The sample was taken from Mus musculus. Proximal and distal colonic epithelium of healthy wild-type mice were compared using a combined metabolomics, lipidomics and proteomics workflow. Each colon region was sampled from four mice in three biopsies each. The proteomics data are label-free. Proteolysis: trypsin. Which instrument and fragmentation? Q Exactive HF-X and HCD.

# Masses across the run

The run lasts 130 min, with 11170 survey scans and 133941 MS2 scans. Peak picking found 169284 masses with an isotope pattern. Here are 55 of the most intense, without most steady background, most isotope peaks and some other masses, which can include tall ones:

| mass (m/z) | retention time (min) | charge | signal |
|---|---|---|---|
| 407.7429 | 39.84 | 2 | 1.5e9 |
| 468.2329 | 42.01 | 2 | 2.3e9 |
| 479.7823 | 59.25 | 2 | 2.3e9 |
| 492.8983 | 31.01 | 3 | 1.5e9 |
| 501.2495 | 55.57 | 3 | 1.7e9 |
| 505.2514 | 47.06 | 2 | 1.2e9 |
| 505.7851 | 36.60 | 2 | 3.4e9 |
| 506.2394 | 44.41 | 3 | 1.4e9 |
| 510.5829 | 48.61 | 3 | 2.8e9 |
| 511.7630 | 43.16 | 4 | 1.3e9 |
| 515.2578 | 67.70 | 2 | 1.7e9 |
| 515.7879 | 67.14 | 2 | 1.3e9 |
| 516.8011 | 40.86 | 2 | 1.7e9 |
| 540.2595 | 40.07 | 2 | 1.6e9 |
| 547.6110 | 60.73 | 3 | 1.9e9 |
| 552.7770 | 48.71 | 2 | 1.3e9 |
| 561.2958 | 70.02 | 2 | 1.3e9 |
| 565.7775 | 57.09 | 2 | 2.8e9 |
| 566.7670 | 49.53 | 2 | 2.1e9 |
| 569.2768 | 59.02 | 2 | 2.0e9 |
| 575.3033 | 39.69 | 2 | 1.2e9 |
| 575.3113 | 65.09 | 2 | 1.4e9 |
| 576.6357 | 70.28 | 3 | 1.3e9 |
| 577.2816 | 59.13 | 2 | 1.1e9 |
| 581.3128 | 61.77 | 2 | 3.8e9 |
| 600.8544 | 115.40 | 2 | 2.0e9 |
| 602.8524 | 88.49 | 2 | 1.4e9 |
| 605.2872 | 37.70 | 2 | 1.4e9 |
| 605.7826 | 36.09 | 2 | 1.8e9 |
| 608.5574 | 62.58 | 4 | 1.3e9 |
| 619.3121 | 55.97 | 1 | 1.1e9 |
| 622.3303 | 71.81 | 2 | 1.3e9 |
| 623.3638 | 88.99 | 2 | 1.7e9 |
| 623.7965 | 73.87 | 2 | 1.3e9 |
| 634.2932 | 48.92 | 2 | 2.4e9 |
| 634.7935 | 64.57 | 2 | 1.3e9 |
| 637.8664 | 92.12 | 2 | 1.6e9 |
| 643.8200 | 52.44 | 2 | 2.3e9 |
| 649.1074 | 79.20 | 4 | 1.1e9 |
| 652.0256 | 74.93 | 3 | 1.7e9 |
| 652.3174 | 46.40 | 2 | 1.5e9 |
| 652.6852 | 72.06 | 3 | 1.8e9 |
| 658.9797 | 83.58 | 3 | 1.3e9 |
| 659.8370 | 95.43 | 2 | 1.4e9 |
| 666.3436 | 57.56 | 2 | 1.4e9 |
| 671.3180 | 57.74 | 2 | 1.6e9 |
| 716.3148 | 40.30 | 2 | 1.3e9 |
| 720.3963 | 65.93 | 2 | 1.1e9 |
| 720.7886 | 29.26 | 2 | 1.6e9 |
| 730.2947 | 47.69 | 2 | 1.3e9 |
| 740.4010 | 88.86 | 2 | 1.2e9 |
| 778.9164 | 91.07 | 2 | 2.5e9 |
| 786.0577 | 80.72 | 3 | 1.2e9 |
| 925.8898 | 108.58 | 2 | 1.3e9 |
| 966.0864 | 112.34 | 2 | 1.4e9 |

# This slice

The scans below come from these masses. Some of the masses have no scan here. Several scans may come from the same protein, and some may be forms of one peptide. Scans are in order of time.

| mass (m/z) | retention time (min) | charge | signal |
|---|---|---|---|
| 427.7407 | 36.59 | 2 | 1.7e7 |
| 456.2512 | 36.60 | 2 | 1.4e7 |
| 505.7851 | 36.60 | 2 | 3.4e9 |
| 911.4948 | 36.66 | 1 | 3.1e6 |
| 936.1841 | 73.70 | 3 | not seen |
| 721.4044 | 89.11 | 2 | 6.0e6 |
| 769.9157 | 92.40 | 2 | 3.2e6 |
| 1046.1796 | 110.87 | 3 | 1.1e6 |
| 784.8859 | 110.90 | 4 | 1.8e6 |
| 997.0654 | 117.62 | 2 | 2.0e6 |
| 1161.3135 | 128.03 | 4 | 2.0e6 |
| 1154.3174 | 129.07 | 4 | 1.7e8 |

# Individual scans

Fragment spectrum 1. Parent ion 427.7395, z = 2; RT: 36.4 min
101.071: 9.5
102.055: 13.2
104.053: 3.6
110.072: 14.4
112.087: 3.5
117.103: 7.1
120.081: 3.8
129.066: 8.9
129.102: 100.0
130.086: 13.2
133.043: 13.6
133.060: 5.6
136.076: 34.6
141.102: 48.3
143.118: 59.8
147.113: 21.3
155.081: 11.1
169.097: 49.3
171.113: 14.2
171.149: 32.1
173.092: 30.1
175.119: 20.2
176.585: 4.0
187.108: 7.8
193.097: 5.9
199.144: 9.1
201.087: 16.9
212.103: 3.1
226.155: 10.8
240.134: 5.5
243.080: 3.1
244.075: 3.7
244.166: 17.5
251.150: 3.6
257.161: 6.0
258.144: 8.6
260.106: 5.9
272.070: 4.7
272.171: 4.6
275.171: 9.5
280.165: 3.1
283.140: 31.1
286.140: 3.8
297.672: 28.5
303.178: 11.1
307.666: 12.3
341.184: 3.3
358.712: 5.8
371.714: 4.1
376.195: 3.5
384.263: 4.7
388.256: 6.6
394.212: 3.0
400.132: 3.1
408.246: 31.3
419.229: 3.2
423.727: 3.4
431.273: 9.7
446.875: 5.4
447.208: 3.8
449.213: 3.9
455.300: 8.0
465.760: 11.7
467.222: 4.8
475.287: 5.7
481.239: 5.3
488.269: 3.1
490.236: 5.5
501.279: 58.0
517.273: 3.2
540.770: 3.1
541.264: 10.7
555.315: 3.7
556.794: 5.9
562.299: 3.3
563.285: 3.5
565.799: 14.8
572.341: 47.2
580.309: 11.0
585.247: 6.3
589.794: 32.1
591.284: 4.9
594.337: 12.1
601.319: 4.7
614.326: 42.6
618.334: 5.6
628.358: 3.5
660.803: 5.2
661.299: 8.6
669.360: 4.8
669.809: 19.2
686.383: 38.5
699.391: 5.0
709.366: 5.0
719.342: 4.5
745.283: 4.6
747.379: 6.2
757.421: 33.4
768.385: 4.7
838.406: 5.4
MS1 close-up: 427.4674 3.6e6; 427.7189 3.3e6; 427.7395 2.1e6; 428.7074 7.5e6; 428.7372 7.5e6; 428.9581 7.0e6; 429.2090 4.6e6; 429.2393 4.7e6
Peak annotations: 147.113 is y1 +K; 275.171 is y2 +Q; 388.256 is y3 +L; 475.287 is y4 +S; 572.341 is y5 +P; 686.383 is y6 +N; 757.421 is y7 +A; 169.097 is b2 +PA; 283.140 is b3 +N; 467.222 is b5 +PS; 580.309 is b6 +L; 129.102 is y1-H2O; 130.086 is y1-NH3; 257.161 is y2-H2O; 258.144 is y2-NH3; 555.315 is y5-NH3; 669.360 is y6-NH3; 449.213 is b5-H2O; 562.299 is b6-H2O; 563.285 is b6-NH3; 141.102 is a2; 419.229 is precursor-NH3²⁺; 101.071 is immonium Q
Peptide candidates:
  PANPSLQK	99%

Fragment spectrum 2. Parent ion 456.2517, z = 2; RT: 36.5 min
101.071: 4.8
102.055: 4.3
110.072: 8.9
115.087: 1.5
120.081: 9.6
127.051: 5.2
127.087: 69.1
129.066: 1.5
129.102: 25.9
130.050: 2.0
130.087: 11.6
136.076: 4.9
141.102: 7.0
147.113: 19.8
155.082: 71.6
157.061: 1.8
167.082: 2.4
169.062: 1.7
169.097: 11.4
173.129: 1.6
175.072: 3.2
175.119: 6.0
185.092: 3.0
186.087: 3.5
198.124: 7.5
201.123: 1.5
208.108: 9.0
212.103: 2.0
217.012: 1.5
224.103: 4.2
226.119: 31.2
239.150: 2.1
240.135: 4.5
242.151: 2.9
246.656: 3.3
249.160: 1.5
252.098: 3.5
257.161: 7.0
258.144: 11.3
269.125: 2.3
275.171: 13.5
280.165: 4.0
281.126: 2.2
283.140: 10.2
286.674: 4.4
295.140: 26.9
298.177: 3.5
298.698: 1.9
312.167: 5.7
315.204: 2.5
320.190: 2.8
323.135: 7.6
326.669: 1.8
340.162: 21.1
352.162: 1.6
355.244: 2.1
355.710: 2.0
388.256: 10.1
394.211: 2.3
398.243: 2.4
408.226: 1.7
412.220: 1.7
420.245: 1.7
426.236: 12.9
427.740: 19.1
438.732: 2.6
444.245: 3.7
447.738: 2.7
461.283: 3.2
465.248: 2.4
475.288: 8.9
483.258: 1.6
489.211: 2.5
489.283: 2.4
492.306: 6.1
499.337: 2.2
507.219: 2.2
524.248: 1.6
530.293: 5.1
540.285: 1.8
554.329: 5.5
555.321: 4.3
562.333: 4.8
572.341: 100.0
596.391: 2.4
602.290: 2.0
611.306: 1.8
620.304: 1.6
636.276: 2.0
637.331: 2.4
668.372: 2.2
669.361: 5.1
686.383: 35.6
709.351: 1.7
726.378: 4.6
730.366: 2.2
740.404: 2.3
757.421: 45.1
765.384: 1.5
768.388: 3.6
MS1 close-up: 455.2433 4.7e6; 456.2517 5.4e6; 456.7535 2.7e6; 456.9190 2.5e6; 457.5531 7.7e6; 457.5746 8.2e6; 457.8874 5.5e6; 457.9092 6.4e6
Compared with scan 1, this peptide measures about 57.02 Da heavier. The two peak together, so the shorter may have broken off the longer in the ion source. Recurring here: scan 1's y1, y2, y3, y4, y5, y6 and y7. Moved by the same mass: scan 1's b2 to 226.119 (b3 here), b3 to 340.162 (b4 here), b5 to 524.248 (b6 here), b6 to 637.331 (b7 here).
Peak annotations: 147.113 is y1 +K; 275.171 is y2 +Q; 388.256 is y3 +L; 475.288 is y4 +S; 572.341 is y5 +P; 286.674 is y5²⁺; 686.383 is y6 +N; 757.421 is y7 +A; 427.740 is y8²⁺ +P; 155.082 is b2 +GP; 226.119 is b3 +A; 340.162 is b4 +N; 524.248 is b6 +PS; 637.331 is b7 +L; 765.384 is b8 +Q; 129.102 is y1-H2O; 130.087 is y1-NH3; 257.161 is y2-H2O; 258.144 is y2-NH3; 554.329 is y5-H2O; 668.372 is y6-H2O; 669.361 is y6-NH3; 208.108 is b3-H2O; 323.135 is b4-NH3; 507.219 is b6-NH3; 620.304 is b7-NH3; 127.087 is a2; 198.124 is a3; 312.167 is a4; 447.738 is precursor-NH3²⁺; 141.102 is int PA-CO; 167.082 is int PS-H2O; 169.097 is int PA; 173.129 is int SL-CO; 185.092 is int PS; 186.087 is int AN; 201.123 is int SL; 212.103 is int NP; 242.151 is int LQ; 280.165 is int PSL-H2O; 283.140 is int PAN; 298.177 is int PSL; 412.220 is int NPSL; 426.236 is int PSLQ; 101.071 is immonium Q
Peptide candidates:
  GPANPSLQK	99%

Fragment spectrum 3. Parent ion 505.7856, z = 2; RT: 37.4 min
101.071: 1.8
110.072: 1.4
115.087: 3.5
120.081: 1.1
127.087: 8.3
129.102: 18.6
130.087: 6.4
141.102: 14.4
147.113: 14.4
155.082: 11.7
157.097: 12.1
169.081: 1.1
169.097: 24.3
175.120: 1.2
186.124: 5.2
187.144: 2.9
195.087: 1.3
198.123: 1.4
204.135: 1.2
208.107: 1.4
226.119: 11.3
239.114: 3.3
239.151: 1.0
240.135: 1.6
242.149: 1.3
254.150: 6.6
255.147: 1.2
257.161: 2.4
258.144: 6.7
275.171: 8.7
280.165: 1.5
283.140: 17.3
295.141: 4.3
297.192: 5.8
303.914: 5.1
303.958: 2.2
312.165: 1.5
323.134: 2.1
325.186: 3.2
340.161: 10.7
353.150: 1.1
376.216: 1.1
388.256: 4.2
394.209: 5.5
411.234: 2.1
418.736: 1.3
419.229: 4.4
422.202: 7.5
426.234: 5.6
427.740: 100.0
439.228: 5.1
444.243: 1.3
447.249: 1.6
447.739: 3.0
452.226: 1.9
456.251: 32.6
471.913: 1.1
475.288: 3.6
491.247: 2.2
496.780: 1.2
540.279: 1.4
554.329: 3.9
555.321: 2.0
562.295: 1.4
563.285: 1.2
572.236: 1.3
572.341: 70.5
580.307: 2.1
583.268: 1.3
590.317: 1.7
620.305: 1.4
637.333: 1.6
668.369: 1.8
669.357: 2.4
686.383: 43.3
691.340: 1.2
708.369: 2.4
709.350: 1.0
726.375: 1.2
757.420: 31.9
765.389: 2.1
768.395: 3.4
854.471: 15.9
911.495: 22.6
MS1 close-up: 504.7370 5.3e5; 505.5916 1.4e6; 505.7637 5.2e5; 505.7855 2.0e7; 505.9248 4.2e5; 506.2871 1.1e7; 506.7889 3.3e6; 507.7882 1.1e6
Against scan 2, the neutral mass is about 99.07 Da heavier. The two peak together, so the shorter may have broken off the longer in the ion source. The peaks in common include scan 2's y1, y2, y3, y4, y5, y6, y7 and y8²⁺. Shifted by that mass: scan 2's b2 to 254.150 (b3 here), b3 to 325.186 (b4 here), b4 to 439.228 (b5 here).
Peak annotations: 147.113 is y1 +K; 275.171 is y2 +Q; 388.256 is y3 +L; 475.288 is y4 +S; 572.341 is y5 +P; 686.383 is y6 +N; 757.420 is y7 +A; 854.471 is y8 +P; 427.740 is y8²⁺; 911.495 is y9 +G; 456.251 is y9²⁺; 157.097 is b2 +VG; 254.150 is b3 +P; 325.186 is b4 +A; 439.228 is b5 +N; 130.087 is y1-NH3; 257.161 is y2-H2O; 258.144 is y2-NH3; 554.329 is y5-H2O; 668.369 is y6-H2O; 669.357 is y6-NH3; 418.736 is y8-H2O²⁺; 419.229 is y8-NH3²⁺; 447.249 is y9-H2O²⁺; 447.739 is y9-NH3²⁺; 422.202 is b5-NH3; 129.102 is a2; 297.192 is a4; 411.234 is a5; 496.780 is precursor-H2O²⁺; 127.087 is int GP-CO; 141.102 is int PA-CO; 155.082 is int GP; 169.097 is int PA; 226.119 is int GPA; 242.149 is int LQ; 283.140 is int PAN; 340.161 is int GPAN; 426.234 is int PSLQ; 580.307 is int PANPSL; 101.071 is immonium Q
Peptide candidates:
  VGPANPSLQK	99%

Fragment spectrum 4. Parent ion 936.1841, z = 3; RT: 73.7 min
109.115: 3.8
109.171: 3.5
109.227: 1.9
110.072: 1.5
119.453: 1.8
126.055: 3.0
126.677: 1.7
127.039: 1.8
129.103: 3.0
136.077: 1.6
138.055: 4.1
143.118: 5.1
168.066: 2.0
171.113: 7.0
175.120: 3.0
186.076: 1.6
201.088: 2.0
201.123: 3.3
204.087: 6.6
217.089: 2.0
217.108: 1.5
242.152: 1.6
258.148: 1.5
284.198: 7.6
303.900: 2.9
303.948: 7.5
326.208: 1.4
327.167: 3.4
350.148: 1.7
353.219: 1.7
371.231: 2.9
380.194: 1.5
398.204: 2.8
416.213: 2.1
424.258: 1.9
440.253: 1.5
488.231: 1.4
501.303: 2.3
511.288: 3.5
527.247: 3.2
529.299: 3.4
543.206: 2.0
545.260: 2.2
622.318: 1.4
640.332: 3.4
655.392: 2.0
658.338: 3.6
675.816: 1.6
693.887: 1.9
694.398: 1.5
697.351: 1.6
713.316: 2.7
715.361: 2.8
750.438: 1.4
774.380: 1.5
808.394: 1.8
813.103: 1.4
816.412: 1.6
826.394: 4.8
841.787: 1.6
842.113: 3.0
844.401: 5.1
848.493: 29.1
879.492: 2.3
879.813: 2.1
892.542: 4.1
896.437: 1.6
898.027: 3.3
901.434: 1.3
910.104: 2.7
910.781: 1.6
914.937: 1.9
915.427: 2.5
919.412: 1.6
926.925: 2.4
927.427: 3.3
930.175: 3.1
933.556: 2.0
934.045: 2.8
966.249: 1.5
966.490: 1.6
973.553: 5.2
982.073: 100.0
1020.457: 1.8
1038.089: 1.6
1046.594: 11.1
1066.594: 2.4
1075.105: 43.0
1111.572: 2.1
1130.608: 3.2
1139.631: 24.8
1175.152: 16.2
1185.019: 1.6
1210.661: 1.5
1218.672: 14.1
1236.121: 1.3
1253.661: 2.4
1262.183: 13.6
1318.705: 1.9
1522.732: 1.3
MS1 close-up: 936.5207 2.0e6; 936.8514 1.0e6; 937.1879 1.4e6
Peak annotations: 175.120 is y1 +R; 892.542 is y8; 693.887 is y12²⁺; 750.438 is y13²⁺ +L; 848.493 is y15²⁺ +PV; 898.027 is y16²⁺ +V; 933.556 is y17²⁺ +A; 982.073 is y18²⁺ +P; 1046.594 is y19²⁺ +E; 1075.105 is y20²⁺ +G; 1139.631 is y21²⁺ +E; 1175.152 is y22²⁺ +A; 1218.672 is y23²⁺ +S; 1262.183 is y24²⁺ +S; 841.787 is y24³⁺; 1318.705 is y25²⁺ +L; 171.113 is b2 +GL; 284.198 is b3 +L; 371.231 is b4 +S; 529.299 is b6 +SA; 658.338 is b7 +E; 715.361 is b8 +G; 844.401 is b9 +E; 1111.572 is b12 +PAV; 973.553 is y18-NH3²⁺; 1038.089 is y19-NH3²⁺; 1066.594 is y20-NH3²⁺; 1130.608 is y21-H2O²⁺; 1253.661 is y24-NH3²⁺; 353.219 is b4-H2O; 440.253 is b5-H2O; 511.288 is b6-H2O; 640.332 is b7-H2O; 697.351 is b8-H2O; 826.394 is b9-H2O; 143.118 is a2; 501.303 is a6; 816.412 is a9; 930.175 is precursor-H2O³⁺; 201.088 is int AE; 201.123 is int LS; 110.072 is immonium H
Peptide candidates:
  GLLSSAEGEPAVPVLSNHRPPQPLKGR	99%

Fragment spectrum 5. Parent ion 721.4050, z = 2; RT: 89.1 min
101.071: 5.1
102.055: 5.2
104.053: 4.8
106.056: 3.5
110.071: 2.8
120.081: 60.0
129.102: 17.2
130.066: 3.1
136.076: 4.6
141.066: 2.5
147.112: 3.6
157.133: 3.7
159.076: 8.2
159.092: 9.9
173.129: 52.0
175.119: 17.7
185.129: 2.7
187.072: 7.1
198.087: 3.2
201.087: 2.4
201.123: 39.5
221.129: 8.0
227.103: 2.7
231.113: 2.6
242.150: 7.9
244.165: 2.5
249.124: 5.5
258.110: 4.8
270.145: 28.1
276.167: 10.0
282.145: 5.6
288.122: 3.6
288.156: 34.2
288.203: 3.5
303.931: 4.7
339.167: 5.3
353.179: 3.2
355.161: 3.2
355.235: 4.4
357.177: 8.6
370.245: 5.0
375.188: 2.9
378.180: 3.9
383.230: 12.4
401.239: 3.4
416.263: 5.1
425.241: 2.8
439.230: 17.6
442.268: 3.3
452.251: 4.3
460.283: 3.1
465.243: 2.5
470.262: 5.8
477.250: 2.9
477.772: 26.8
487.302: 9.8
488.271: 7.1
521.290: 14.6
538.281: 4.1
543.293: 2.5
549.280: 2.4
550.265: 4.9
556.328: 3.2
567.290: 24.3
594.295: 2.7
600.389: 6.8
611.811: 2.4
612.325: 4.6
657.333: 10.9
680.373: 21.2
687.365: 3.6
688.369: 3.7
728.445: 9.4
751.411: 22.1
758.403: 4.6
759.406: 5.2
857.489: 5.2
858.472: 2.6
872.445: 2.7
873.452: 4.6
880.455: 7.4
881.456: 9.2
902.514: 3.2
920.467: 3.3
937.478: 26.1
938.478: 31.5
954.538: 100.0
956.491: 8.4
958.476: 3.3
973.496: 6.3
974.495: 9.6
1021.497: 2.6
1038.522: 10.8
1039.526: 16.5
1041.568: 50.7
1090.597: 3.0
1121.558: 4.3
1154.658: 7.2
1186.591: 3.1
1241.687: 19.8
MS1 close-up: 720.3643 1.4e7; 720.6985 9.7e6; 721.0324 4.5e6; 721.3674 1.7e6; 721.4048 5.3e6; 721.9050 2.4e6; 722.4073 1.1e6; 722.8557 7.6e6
Peak annotations: 175.119 is y1 +R; 288.203 is y2 +L; 416.263 is y3 +Q; 487.302 is y4 +A; 600.389 is y5 +L; 728.445 is y6 +Q; 857.489 is y7 +E; 954.538 is y8 +P; 477.772 is y8²⁺; 1041.568 is y9 +S; 521.290 is y9²⁺; 1154.658 is y10 +L; 1241.687 is y11 +S; 201.123 is b2 +SI; 288.156 is b3 +S; 401.239 is b4 +L; 488.271 is b5 +S; 270.145 is b3-H2O; 383.230 is b4-H2O; 470.262 is b5-H2O; 938.478 is b9-NH3; 173.129 is a2; 157.133 is int LA-CO; 185.129 is int LA; 227.103 is int PE; 242.150 is int QL; 258.110 is int EQ; 355.161 is int PEQ; 101.071 is immonium Q; 102.055 is immonium E
Peptide candidates:
  SISLSPEQLAQLR	99%

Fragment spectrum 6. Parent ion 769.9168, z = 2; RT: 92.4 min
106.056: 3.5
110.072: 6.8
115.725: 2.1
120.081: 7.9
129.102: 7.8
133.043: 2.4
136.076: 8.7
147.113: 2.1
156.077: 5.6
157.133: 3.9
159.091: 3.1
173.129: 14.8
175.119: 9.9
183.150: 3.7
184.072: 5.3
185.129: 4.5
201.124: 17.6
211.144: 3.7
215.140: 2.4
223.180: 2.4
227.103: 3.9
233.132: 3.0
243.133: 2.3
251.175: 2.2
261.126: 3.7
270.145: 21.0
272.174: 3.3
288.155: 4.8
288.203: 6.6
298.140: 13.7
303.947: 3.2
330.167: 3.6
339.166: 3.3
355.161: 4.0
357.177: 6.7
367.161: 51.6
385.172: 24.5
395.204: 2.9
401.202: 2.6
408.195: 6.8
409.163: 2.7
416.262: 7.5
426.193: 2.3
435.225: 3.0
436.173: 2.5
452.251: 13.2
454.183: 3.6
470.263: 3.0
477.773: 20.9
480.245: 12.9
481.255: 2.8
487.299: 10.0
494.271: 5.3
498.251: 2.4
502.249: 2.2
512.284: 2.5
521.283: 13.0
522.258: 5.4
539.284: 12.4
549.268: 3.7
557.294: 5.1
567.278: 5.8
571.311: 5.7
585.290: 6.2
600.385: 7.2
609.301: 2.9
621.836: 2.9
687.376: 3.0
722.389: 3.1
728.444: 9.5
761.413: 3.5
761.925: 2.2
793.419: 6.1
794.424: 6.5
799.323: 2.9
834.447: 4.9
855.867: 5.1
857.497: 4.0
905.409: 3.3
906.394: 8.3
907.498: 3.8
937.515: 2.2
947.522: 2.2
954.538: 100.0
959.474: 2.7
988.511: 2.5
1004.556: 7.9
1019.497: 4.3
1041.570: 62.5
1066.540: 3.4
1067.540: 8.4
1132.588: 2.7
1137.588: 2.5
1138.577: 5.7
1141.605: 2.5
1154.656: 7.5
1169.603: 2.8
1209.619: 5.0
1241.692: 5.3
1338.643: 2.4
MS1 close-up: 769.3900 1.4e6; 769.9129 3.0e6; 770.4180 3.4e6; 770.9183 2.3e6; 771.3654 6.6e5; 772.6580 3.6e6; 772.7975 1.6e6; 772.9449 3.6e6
Relative to scan 5, the neutral mass is about 97.02 Da heavier. Recurring here: that scan's y4, y5, y6, y8, y8²⁺, y9, y10 and y11. Shifted by that mass: scan 5's b2 to 298.140 (b3 here), b3 to 385.172 (b4 here), b4 to 498.251 (b5 here), b5 to 585.290 (b6 here).
Peak annotations: 175.119 is y1 +R; 288.203 is y2 +L; 416.262 is y3 +Q; 487.299 is y4 +A; 600.385 is y5 +L; 728.444 is y6 +Q; 954.538 is y8 +PE; 477.773 is y8²⁺; 1041.570 is y9 +S; 1154.656 is y10 +L; 1241.692 is y11 +S; 298.140 is b3 +D[Dehydrated]SI; 385.172 is b4 +S; 498.251 is b5 +L; 585.290 is b6 +S; 937.515 is y8-NH3; 512.284 is y9-H2O²⁺; 367.161 is b4-H2O; 480.245 is b5-H2O; 567.278 is b6-H2O; 270.145 is a3; 357.177 is a4; 470.263 is a5; 557.294 is a6; 157.133 is int LA-CO; 173.129 is int SI-CO; 185.129 is int LA; 201.124 is int SI; 227.103 is int PE; 288.155 is int SIS; 355.161 is int PEQ; 539.284 is int PEQLA
Peptide candidates:
  D[Dehydrated]SISLSPEQLAQLR	50%
  DS[Dehydrated]ISLSPEQLAQLR	35%
  none of these	15%
Too few site-determining ions to place the modification firmly.

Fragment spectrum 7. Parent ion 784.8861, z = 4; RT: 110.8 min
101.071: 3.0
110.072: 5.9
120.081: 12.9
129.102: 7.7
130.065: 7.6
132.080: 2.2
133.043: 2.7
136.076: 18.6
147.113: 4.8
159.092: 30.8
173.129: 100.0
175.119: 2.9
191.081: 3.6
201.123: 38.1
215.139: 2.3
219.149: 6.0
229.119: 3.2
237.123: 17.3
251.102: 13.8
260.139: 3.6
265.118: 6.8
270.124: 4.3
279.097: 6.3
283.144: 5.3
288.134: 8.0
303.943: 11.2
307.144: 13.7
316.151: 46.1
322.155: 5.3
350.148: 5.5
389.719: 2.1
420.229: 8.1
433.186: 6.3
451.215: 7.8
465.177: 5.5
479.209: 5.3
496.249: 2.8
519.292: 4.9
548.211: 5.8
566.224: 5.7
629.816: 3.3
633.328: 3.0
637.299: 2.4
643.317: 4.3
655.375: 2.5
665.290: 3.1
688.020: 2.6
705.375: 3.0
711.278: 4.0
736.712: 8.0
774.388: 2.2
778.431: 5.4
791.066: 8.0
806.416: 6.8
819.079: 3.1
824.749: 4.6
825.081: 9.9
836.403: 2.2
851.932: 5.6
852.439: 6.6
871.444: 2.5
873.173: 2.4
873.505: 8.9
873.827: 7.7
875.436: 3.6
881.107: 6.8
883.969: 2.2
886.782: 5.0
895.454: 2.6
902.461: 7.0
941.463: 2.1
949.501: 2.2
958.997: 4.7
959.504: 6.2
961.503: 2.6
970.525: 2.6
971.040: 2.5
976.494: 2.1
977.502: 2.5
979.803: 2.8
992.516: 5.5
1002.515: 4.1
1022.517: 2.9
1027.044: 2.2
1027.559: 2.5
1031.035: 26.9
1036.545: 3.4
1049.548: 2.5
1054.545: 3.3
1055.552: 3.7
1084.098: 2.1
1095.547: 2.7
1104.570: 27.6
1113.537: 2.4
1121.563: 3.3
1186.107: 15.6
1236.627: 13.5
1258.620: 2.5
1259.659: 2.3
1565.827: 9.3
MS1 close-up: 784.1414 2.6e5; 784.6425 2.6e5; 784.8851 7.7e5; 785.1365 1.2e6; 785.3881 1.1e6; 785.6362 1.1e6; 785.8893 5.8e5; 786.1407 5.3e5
Peak annotations: 147.113 is y1 +K; 307.144 is y2 +C[Carbamidomethyl]; 420.229 is y3 +I; 519.292 is y4 +V; 705.375 is y5 +W; 806.416 is y6 +T; 992.516 is y8 +SV; 1121.563 is y9 +E; 1258.620 is y10 +H; 629.816 is y10²⁺; 1565.827 is y13 +PPL; 851.932 is y14²⁺ +H; 902.461 is y15²⁺ +T; 958.997 is y16²⁺ +L; 1002.515 is y17²⁺ +S; 1031.035 is y18²⁺ +G; 1104.570 is y19²⁺ +F; 736.712 is y19³⁺; 1186.107 is y20²⁺ +Y; 791.066 is y20³⁺; 1236.627 is y21²⁺ +T; 824.749 is y21³⁺; 886.782 is y22³⁺ +W; 201.123 is b2 +SL; 316.151 is b3 +D; 479.209 is b4 +Y; 665.290 is b5 +W; 129.102 is y1-H2O; 1022.517 is y18-NH3²⁺; 1095.547 is y19-H2O²⁺; 173.129 is a2; 451.215 is a4; 637.299 is a5; 215.139 is int LT; 229.119 is int LD; 237.123 is int TY-CO; 251.102 is int DY-CO; 260.139 is int WT-CO; 265.118 is int TY; 270.124 is int WT-H2O; 279.097 is int DY; 288.134 is int WT; 322.155 is int YW-CO; 350.148 is int YW; 465.177 is int DYW; 566.224 is int DYWT; 110.072 is immonium H; 120.081 is immonium F; 133.043 is immonium C(cam); 136.076 is immonium Y; 159.092 is immonium W; 825.081 is y21³⁺+i; 852.439 is y14²⁺+i; 959.504 is y16²⁺+i
Peptide candidates:
  SLDYWTYFGSLTHPPLHESVTWVIC[Carbamidomethyl]K	99%

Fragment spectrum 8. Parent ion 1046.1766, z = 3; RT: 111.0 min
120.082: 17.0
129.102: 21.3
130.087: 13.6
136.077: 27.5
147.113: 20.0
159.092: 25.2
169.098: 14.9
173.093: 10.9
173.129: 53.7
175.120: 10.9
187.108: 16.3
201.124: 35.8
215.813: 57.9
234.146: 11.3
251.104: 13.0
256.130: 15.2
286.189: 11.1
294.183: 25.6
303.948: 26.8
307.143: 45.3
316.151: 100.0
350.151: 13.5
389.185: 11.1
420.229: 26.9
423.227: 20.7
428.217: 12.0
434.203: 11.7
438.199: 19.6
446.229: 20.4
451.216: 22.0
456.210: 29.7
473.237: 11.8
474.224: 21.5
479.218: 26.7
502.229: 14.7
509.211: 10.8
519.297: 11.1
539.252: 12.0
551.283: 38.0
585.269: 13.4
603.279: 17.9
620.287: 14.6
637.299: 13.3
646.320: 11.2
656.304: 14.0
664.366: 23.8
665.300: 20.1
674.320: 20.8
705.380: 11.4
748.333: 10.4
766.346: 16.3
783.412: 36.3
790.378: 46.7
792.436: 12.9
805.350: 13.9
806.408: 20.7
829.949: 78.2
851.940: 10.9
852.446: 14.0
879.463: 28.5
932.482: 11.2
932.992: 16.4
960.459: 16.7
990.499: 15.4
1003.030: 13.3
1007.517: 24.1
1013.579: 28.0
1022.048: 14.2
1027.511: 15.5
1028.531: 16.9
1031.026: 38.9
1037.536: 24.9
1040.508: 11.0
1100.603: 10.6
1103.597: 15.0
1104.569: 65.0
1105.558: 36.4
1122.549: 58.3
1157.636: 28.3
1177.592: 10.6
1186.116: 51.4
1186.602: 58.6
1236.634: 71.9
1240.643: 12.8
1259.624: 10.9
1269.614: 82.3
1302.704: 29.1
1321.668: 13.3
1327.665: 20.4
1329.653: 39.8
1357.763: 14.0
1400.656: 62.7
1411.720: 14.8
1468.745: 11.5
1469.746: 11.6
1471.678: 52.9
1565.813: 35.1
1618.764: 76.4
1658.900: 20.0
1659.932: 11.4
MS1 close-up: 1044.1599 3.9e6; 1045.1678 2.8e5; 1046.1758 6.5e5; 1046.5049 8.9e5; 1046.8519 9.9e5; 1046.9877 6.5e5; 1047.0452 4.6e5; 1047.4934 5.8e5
Same neutral mass as scan 7, at another charge and at about the same time. The peaks in common include that scan's y5, y6, y13, y14²⁺, y18²⁺, y19²⁺, y20²⁺ and y21²⁺.
Peak annotations: 147.113 is y1 +K; 307.143 is y2 +C[Carbamidomethyl]; 420.229 is y3 +I; 519.297 is y4 +V; 705.380 is y5 +W; 806.408 is y6 +T; 1468.745 is y12; 1565.813 is y13 +P; 783.412 is y13²⁺; 851.940 is y14²⁺ +H; 1031.026 is y18²⁺; 1104.569 is y19²⁺ +F; 1186.116 is y20²⁺ +Y; 1236.634 is y21²⁺ +T; 1329.653 is y22²⁺ +W; 201.124 is b2 +SL; 316.151 is b3 +D; 479.218 is b4 +Y; 665.300 is b5 +W; 766.346 is b6 +T; 129.102 is y1-H2O; 130.087 is y1-NH3; 1022.048 is y18-H2O²⁺; 1177.592 is y20-NH3²⁺; 748.333 is b6-H2O; 173.129 is a2; 637.299 is a5; 1040.508 is precursor-NH3³⁺; 120.082 is immonium F; 136.077 is immonium Y; 159.092 is immonium W; 852.446 is y14²⁺+i; 1469.746 is y12+i
Peptide candidates:
  SLDYWTYFGSLTHPPLHESVTWVIC[Carbamidomethyl]K	99%

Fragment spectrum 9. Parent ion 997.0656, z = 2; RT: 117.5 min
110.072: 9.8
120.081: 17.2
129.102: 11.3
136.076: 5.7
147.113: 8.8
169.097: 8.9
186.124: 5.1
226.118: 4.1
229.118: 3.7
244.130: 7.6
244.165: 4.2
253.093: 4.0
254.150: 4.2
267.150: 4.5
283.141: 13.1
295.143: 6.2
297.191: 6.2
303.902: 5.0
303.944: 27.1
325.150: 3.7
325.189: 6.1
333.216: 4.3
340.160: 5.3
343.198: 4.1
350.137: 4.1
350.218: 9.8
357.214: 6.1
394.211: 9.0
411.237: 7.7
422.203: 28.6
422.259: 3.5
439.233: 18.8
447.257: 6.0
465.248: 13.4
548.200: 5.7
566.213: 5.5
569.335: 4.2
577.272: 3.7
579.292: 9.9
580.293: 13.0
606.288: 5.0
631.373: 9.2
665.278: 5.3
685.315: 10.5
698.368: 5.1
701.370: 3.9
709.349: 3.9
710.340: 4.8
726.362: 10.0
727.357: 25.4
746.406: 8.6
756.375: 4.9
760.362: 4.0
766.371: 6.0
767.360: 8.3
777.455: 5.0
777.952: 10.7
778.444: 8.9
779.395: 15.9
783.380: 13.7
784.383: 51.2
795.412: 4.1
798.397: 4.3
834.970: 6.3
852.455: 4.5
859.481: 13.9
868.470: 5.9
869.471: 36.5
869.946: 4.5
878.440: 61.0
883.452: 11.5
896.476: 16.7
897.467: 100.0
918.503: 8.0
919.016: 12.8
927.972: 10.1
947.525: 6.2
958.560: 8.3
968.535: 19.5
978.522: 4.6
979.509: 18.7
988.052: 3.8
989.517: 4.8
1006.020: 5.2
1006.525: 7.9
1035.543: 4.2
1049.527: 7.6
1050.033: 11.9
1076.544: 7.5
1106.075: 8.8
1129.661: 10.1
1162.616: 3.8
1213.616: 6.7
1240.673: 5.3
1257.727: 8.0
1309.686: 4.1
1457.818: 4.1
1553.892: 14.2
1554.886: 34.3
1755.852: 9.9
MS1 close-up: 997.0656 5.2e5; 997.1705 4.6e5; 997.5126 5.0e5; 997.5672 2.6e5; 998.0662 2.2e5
Compared with scan 3, the neutral mass is about 982.56 Da heavier. Recurring here: that scan's b3, b4, b5 and y1. Shifted by that mass, divided by the ion's charge: scan 3's y2 to 1257.727 (y11 here), y4 to 1457.818 (y13 here), y5 to 1554.886 (y14 here), y8²⁺ to 919.016 (y17²⁺ here), y9²⁺ to 947.525 (y18²⁺ here).
Peak annotations: 147.113 is y1 +K; 333.216 is y3 +SV; 447.257 is y4 +N; 631.373 is y6 +AL; 746.406 is y7 +D; 859.481 is y8 +L; 958.560 is y9 +V; 1129.661 is y10 +K[Carbamyl]; 1257.727 is y11 +Q; 1457.818 is y13 +SL; 1554.886 is y14 +P; 777.952 is y14²⁺; 834.970 is y15²⁺ +N; 919.016 is y17²⁺ +PA; 947.525 is y18²⁺ +G; 254.150 is b3 +VGP; 325.189 is b4 +A; 439.233 is b5 +N; 1035.543 is b10; 1240.673 is y11-NH3; 422.203 is b5-NH3; 606.288 is b7-NH3; 129.102 is a2; 297.191 is a4; 411.237 is a5; 988.052 is precursor-H2O²⁺; 226.118 is int GPA; 283.141 is int PAN; 340.160 is int GPAN
Peptide candidates:
  VGPANPSLQK[Carbamyl]VLDALNSVK	90%

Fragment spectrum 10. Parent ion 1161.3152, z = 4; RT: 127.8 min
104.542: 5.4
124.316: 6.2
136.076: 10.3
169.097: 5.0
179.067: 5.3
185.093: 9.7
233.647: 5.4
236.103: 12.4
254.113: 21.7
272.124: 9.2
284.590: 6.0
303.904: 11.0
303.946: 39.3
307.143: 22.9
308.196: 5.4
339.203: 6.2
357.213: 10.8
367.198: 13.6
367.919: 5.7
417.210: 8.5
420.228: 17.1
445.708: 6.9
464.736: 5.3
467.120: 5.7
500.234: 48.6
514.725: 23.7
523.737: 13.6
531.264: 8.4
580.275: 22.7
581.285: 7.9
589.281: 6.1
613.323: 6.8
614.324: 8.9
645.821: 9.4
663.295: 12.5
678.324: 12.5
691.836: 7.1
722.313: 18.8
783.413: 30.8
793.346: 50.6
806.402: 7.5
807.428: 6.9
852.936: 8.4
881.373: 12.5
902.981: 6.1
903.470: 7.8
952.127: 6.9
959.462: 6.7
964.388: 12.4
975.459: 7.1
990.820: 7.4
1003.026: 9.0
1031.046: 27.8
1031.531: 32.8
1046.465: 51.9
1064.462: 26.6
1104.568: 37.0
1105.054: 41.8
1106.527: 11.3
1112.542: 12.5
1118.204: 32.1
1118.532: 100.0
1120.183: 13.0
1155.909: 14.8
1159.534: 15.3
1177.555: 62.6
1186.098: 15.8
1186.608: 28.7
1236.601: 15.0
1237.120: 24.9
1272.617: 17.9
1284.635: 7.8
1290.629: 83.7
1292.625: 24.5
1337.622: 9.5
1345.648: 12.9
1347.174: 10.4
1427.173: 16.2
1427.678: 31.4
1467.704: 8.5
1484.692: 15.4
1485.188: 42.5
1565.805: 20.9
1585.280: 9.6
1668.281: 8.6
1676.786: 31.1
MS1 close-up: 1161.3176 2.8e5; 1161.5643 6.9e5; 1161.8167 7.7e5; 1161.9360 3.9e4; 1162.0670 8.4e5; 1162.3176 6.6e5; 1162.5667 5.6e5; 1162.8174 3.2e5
Peak annotations: 307.143 is y2 +C[Carbamidomethyl]K; 420.228 is y3 +I; 1565.805 is y13; 783.413 is y13²⁺; 1031.046 is y18²⁺; 1104.568 is y19²⁺ +F; 1186.098 is y20²⁺ +Y; 1236.601 is y21²⁺ +T; 1345.648 is y22²⁺ +W[Dioxidation]; 1427.173 is y23²⁺ +Y; 1484.692 is y24²⁺ +D; 1676.786 is y28²⁺; 1118.204 is y28³⁺; 1155.909 is y29³⁺ +L; 169.097 is b2 +AP; 417.210 is b4 +FT; 531.264 is b5 +N; 678.324 is b6 +F; 793.346 is b7 +D; 1064.462 is b10 +PSS; 1177.555 is b11 +L; 1290.629 is b12 +L; 1668.281 is y28-NH3²⁺; 1046.465 is b10-H2O; 1159.534 is b11-H2O; 1272.617 is b12-H2O; 185.093 is int PS; 254.113 is int PSS-H2O; 272.124 is int PSS; 308.196 is int PPL; 500.234 is int PSSLD; 663.295 is int PSSLDY; 722.313 is int PFTNFD; 136.076 is immonium Y; 1118.532 is y28³⁺+i; 1186.608 is y20²⁺+i; 1427.678 is y23²⁺+i; 1485.188 is y24²⁺+i
Peptide candidates:
  APFTNFDPSSLLPSSLDYW[Dioxidation]TYFGSLTHPPLHESVTWVIC[Carbamidomethyl]K	40%
  none of these	60%

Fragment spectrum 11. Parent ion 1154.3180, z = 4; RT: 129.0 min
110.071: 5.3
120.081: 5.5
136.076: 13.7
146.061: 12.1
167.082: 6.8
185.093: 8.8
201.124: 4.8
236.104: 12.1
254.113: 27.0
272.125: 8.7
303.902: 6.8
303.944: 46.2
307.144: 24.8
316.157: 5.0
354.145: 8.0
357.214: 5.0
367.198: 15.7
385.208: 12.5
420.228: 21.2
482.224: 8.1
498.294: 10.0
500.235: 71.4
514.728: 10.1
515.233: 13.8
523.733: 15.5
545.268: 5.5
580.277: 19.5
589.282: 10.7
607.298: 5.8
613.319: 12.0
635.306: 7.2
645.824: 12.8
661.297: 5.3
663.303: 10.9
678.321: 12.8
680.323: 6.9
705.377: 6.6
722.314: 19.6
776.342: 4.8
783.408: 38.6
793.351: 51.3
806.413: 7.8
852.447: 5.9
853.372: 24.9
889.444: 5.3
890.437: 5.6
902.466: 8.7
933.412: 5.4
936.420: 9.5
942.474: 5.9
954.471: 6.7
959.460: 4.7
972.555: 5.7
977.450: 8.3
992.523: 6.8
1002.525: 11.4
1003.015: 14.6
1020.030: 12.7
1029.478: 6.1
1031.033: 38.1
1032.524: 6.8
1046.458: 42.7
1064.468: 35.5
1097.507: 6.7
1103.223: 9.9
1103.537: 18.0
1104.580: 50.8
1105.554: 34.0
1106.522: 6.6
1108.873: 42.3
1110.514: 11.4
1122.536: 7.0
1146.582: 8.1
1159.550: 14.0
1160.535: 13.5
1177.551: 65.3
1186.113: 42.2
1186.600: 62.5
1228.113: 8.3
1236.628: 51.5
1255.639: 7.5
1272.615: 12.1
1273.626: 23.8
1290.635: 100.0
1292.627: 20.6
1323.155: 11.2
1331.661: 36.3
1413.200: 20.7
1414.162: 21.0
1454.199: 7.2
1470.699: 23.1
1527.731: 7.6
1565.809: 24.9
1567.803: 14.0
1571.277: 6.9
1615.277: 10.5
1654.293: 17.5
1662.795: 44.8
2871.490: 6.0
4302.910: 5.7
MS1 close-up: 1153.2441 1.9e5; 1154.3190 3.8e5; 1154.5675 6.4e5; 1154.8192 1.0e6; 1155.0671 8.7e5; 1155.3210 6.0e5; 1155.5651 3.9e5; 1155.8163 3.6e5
Relative to scan 7, the neutral mass is about 1477.73 Da heavier. Recurring here: scan 7's y8, y13, y15²⁺, y17²⁺, y18²⁺, y19²⁺, y20²⁺ and y21²⁺.
Peak annotations: 307.144 is y2 +C[Carbamidomethyl]K; 420.228 is y3 +I; 705.377 is y5 +WV; 806.413 is y6 +T; 992.523 is y8 +SV; 1565.809 is y13; 783.408 is y13²⁺; 902.466 is y15²⁺ +TH; 1002.525 is y17²⁺ +SL; 1031.033 is y18²⁺ +G; 1104.580 is y19²⁺ +F; 1186.113 is y20²⁺ +Y; 1236.628 is y21²⁺ +T; 1331.661 is y22²⁺ +W[Trp->Kynurenin]; 1413.200 is y23²⁺ +Y; 942.474 is y23³⁺; 1470.699 is y24²⁺ +D; 1662.795 is y28²⁺; 1108.873 is y28³⁺; 1146.582 is y29³⁺ +L; 678.321 is b6; 793.351 is b7 +D; 977.450 is b9 +PS; 1064.468 is b10 +S; 1177.551 is b11 +L; 1290.635 is b12 +L; 1103.537 is y9-H2O; 1228.113 is y21-NH3²⁺; 1323.155 is y22-NH3²⁺; 1654.293 is y28-NH3²⁺; 661.297 is b6-NH3; 1046.458 is b10-H2O; 1159.550 is b11-H2O; 1160.535 is b11-NH3; 1272.615 is b12-H2O; 1273.626 is b12-NH3; 167.082 is int PS-H2O; 185.093 is int PS; 201.124 is int SL; 254.113 is int PSS-H2O; 272.125 is int PSS; 354.145 is int YW[Trp->Kynurenin]; 385.208 is int PSSL; 498.294 is int PSSLL; 500.235 is int PSSLD; 663.303 is int PSSLDY; 722.314 is int PFTNFD; 110.071 is immonium H; 120.081 is immonium F; 136.076 is immonium Y
Peptide candidates:
  APFTNFDPSSLLPSSLDYW[Trp->Kynurenin]TYFGSLTHPPLHESVTWVIC[Carbamidomethyl]K	90%

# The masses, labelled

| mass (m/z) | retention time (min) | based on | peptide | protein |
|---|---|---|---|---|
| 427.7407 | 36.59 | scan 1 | PANPSLQK | Ca1 |
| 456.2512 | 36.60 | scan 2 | GPANPSLQK | Ca1 |
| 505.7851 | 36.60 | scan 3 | VGPANPSLQK | Ca1 |
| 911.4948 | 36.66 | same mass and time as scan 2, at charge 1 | GPANPSLQK | Ca1 |
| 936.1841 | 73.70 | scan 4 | GLLSSAEGEPAVPVLSNHRPPQPLKGR | Ca1 |
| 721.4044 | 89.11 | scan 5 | SISLSPEQLAQLR | Ca1 |
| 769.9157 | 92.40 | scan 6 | D[Dehydrated]SISLSPEQLAQLR (site uncertain) | Ca1 |
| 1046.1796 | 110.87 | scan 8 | SLDYWTYFGSLTHPPLHESVTWVIC[Carbamidomethyl]K | Ca1 |
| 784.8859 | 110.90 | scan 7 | SLDYWTYFGSLTHPPLHESVTWVIC[Carbamidomethyl]K | Ca1 |
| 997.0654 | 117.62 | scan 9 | VGPANPSLQK[Carbamyl]VLDALNSVK | Ca1 |
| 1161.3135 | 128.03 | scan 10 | APFTNFDPSSLLPSSLDYW[Dioxidation]TYFGSLTHPPLHESVTWVIC[Carbamidomethyl]K (only a guess) | Ca1, if the peptide is right |
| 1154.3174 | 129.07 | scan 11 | APFTNFDPSSLLPSSLDYW[Trp->Kynurenin]TYFGSLTHPPLHESVTWVIC[Carbamidomethyl]K | Ca1 |

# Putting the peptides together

- Scans 1, 2, 3, 4, 5, 6, 7, 8, 9 and 11: 9 peptides of Carbonic anhydrase 1 (Ca1, P13634). These scans cover residues 151-169 and 175-255 of its 261 residues. Scan 10 may belong here too.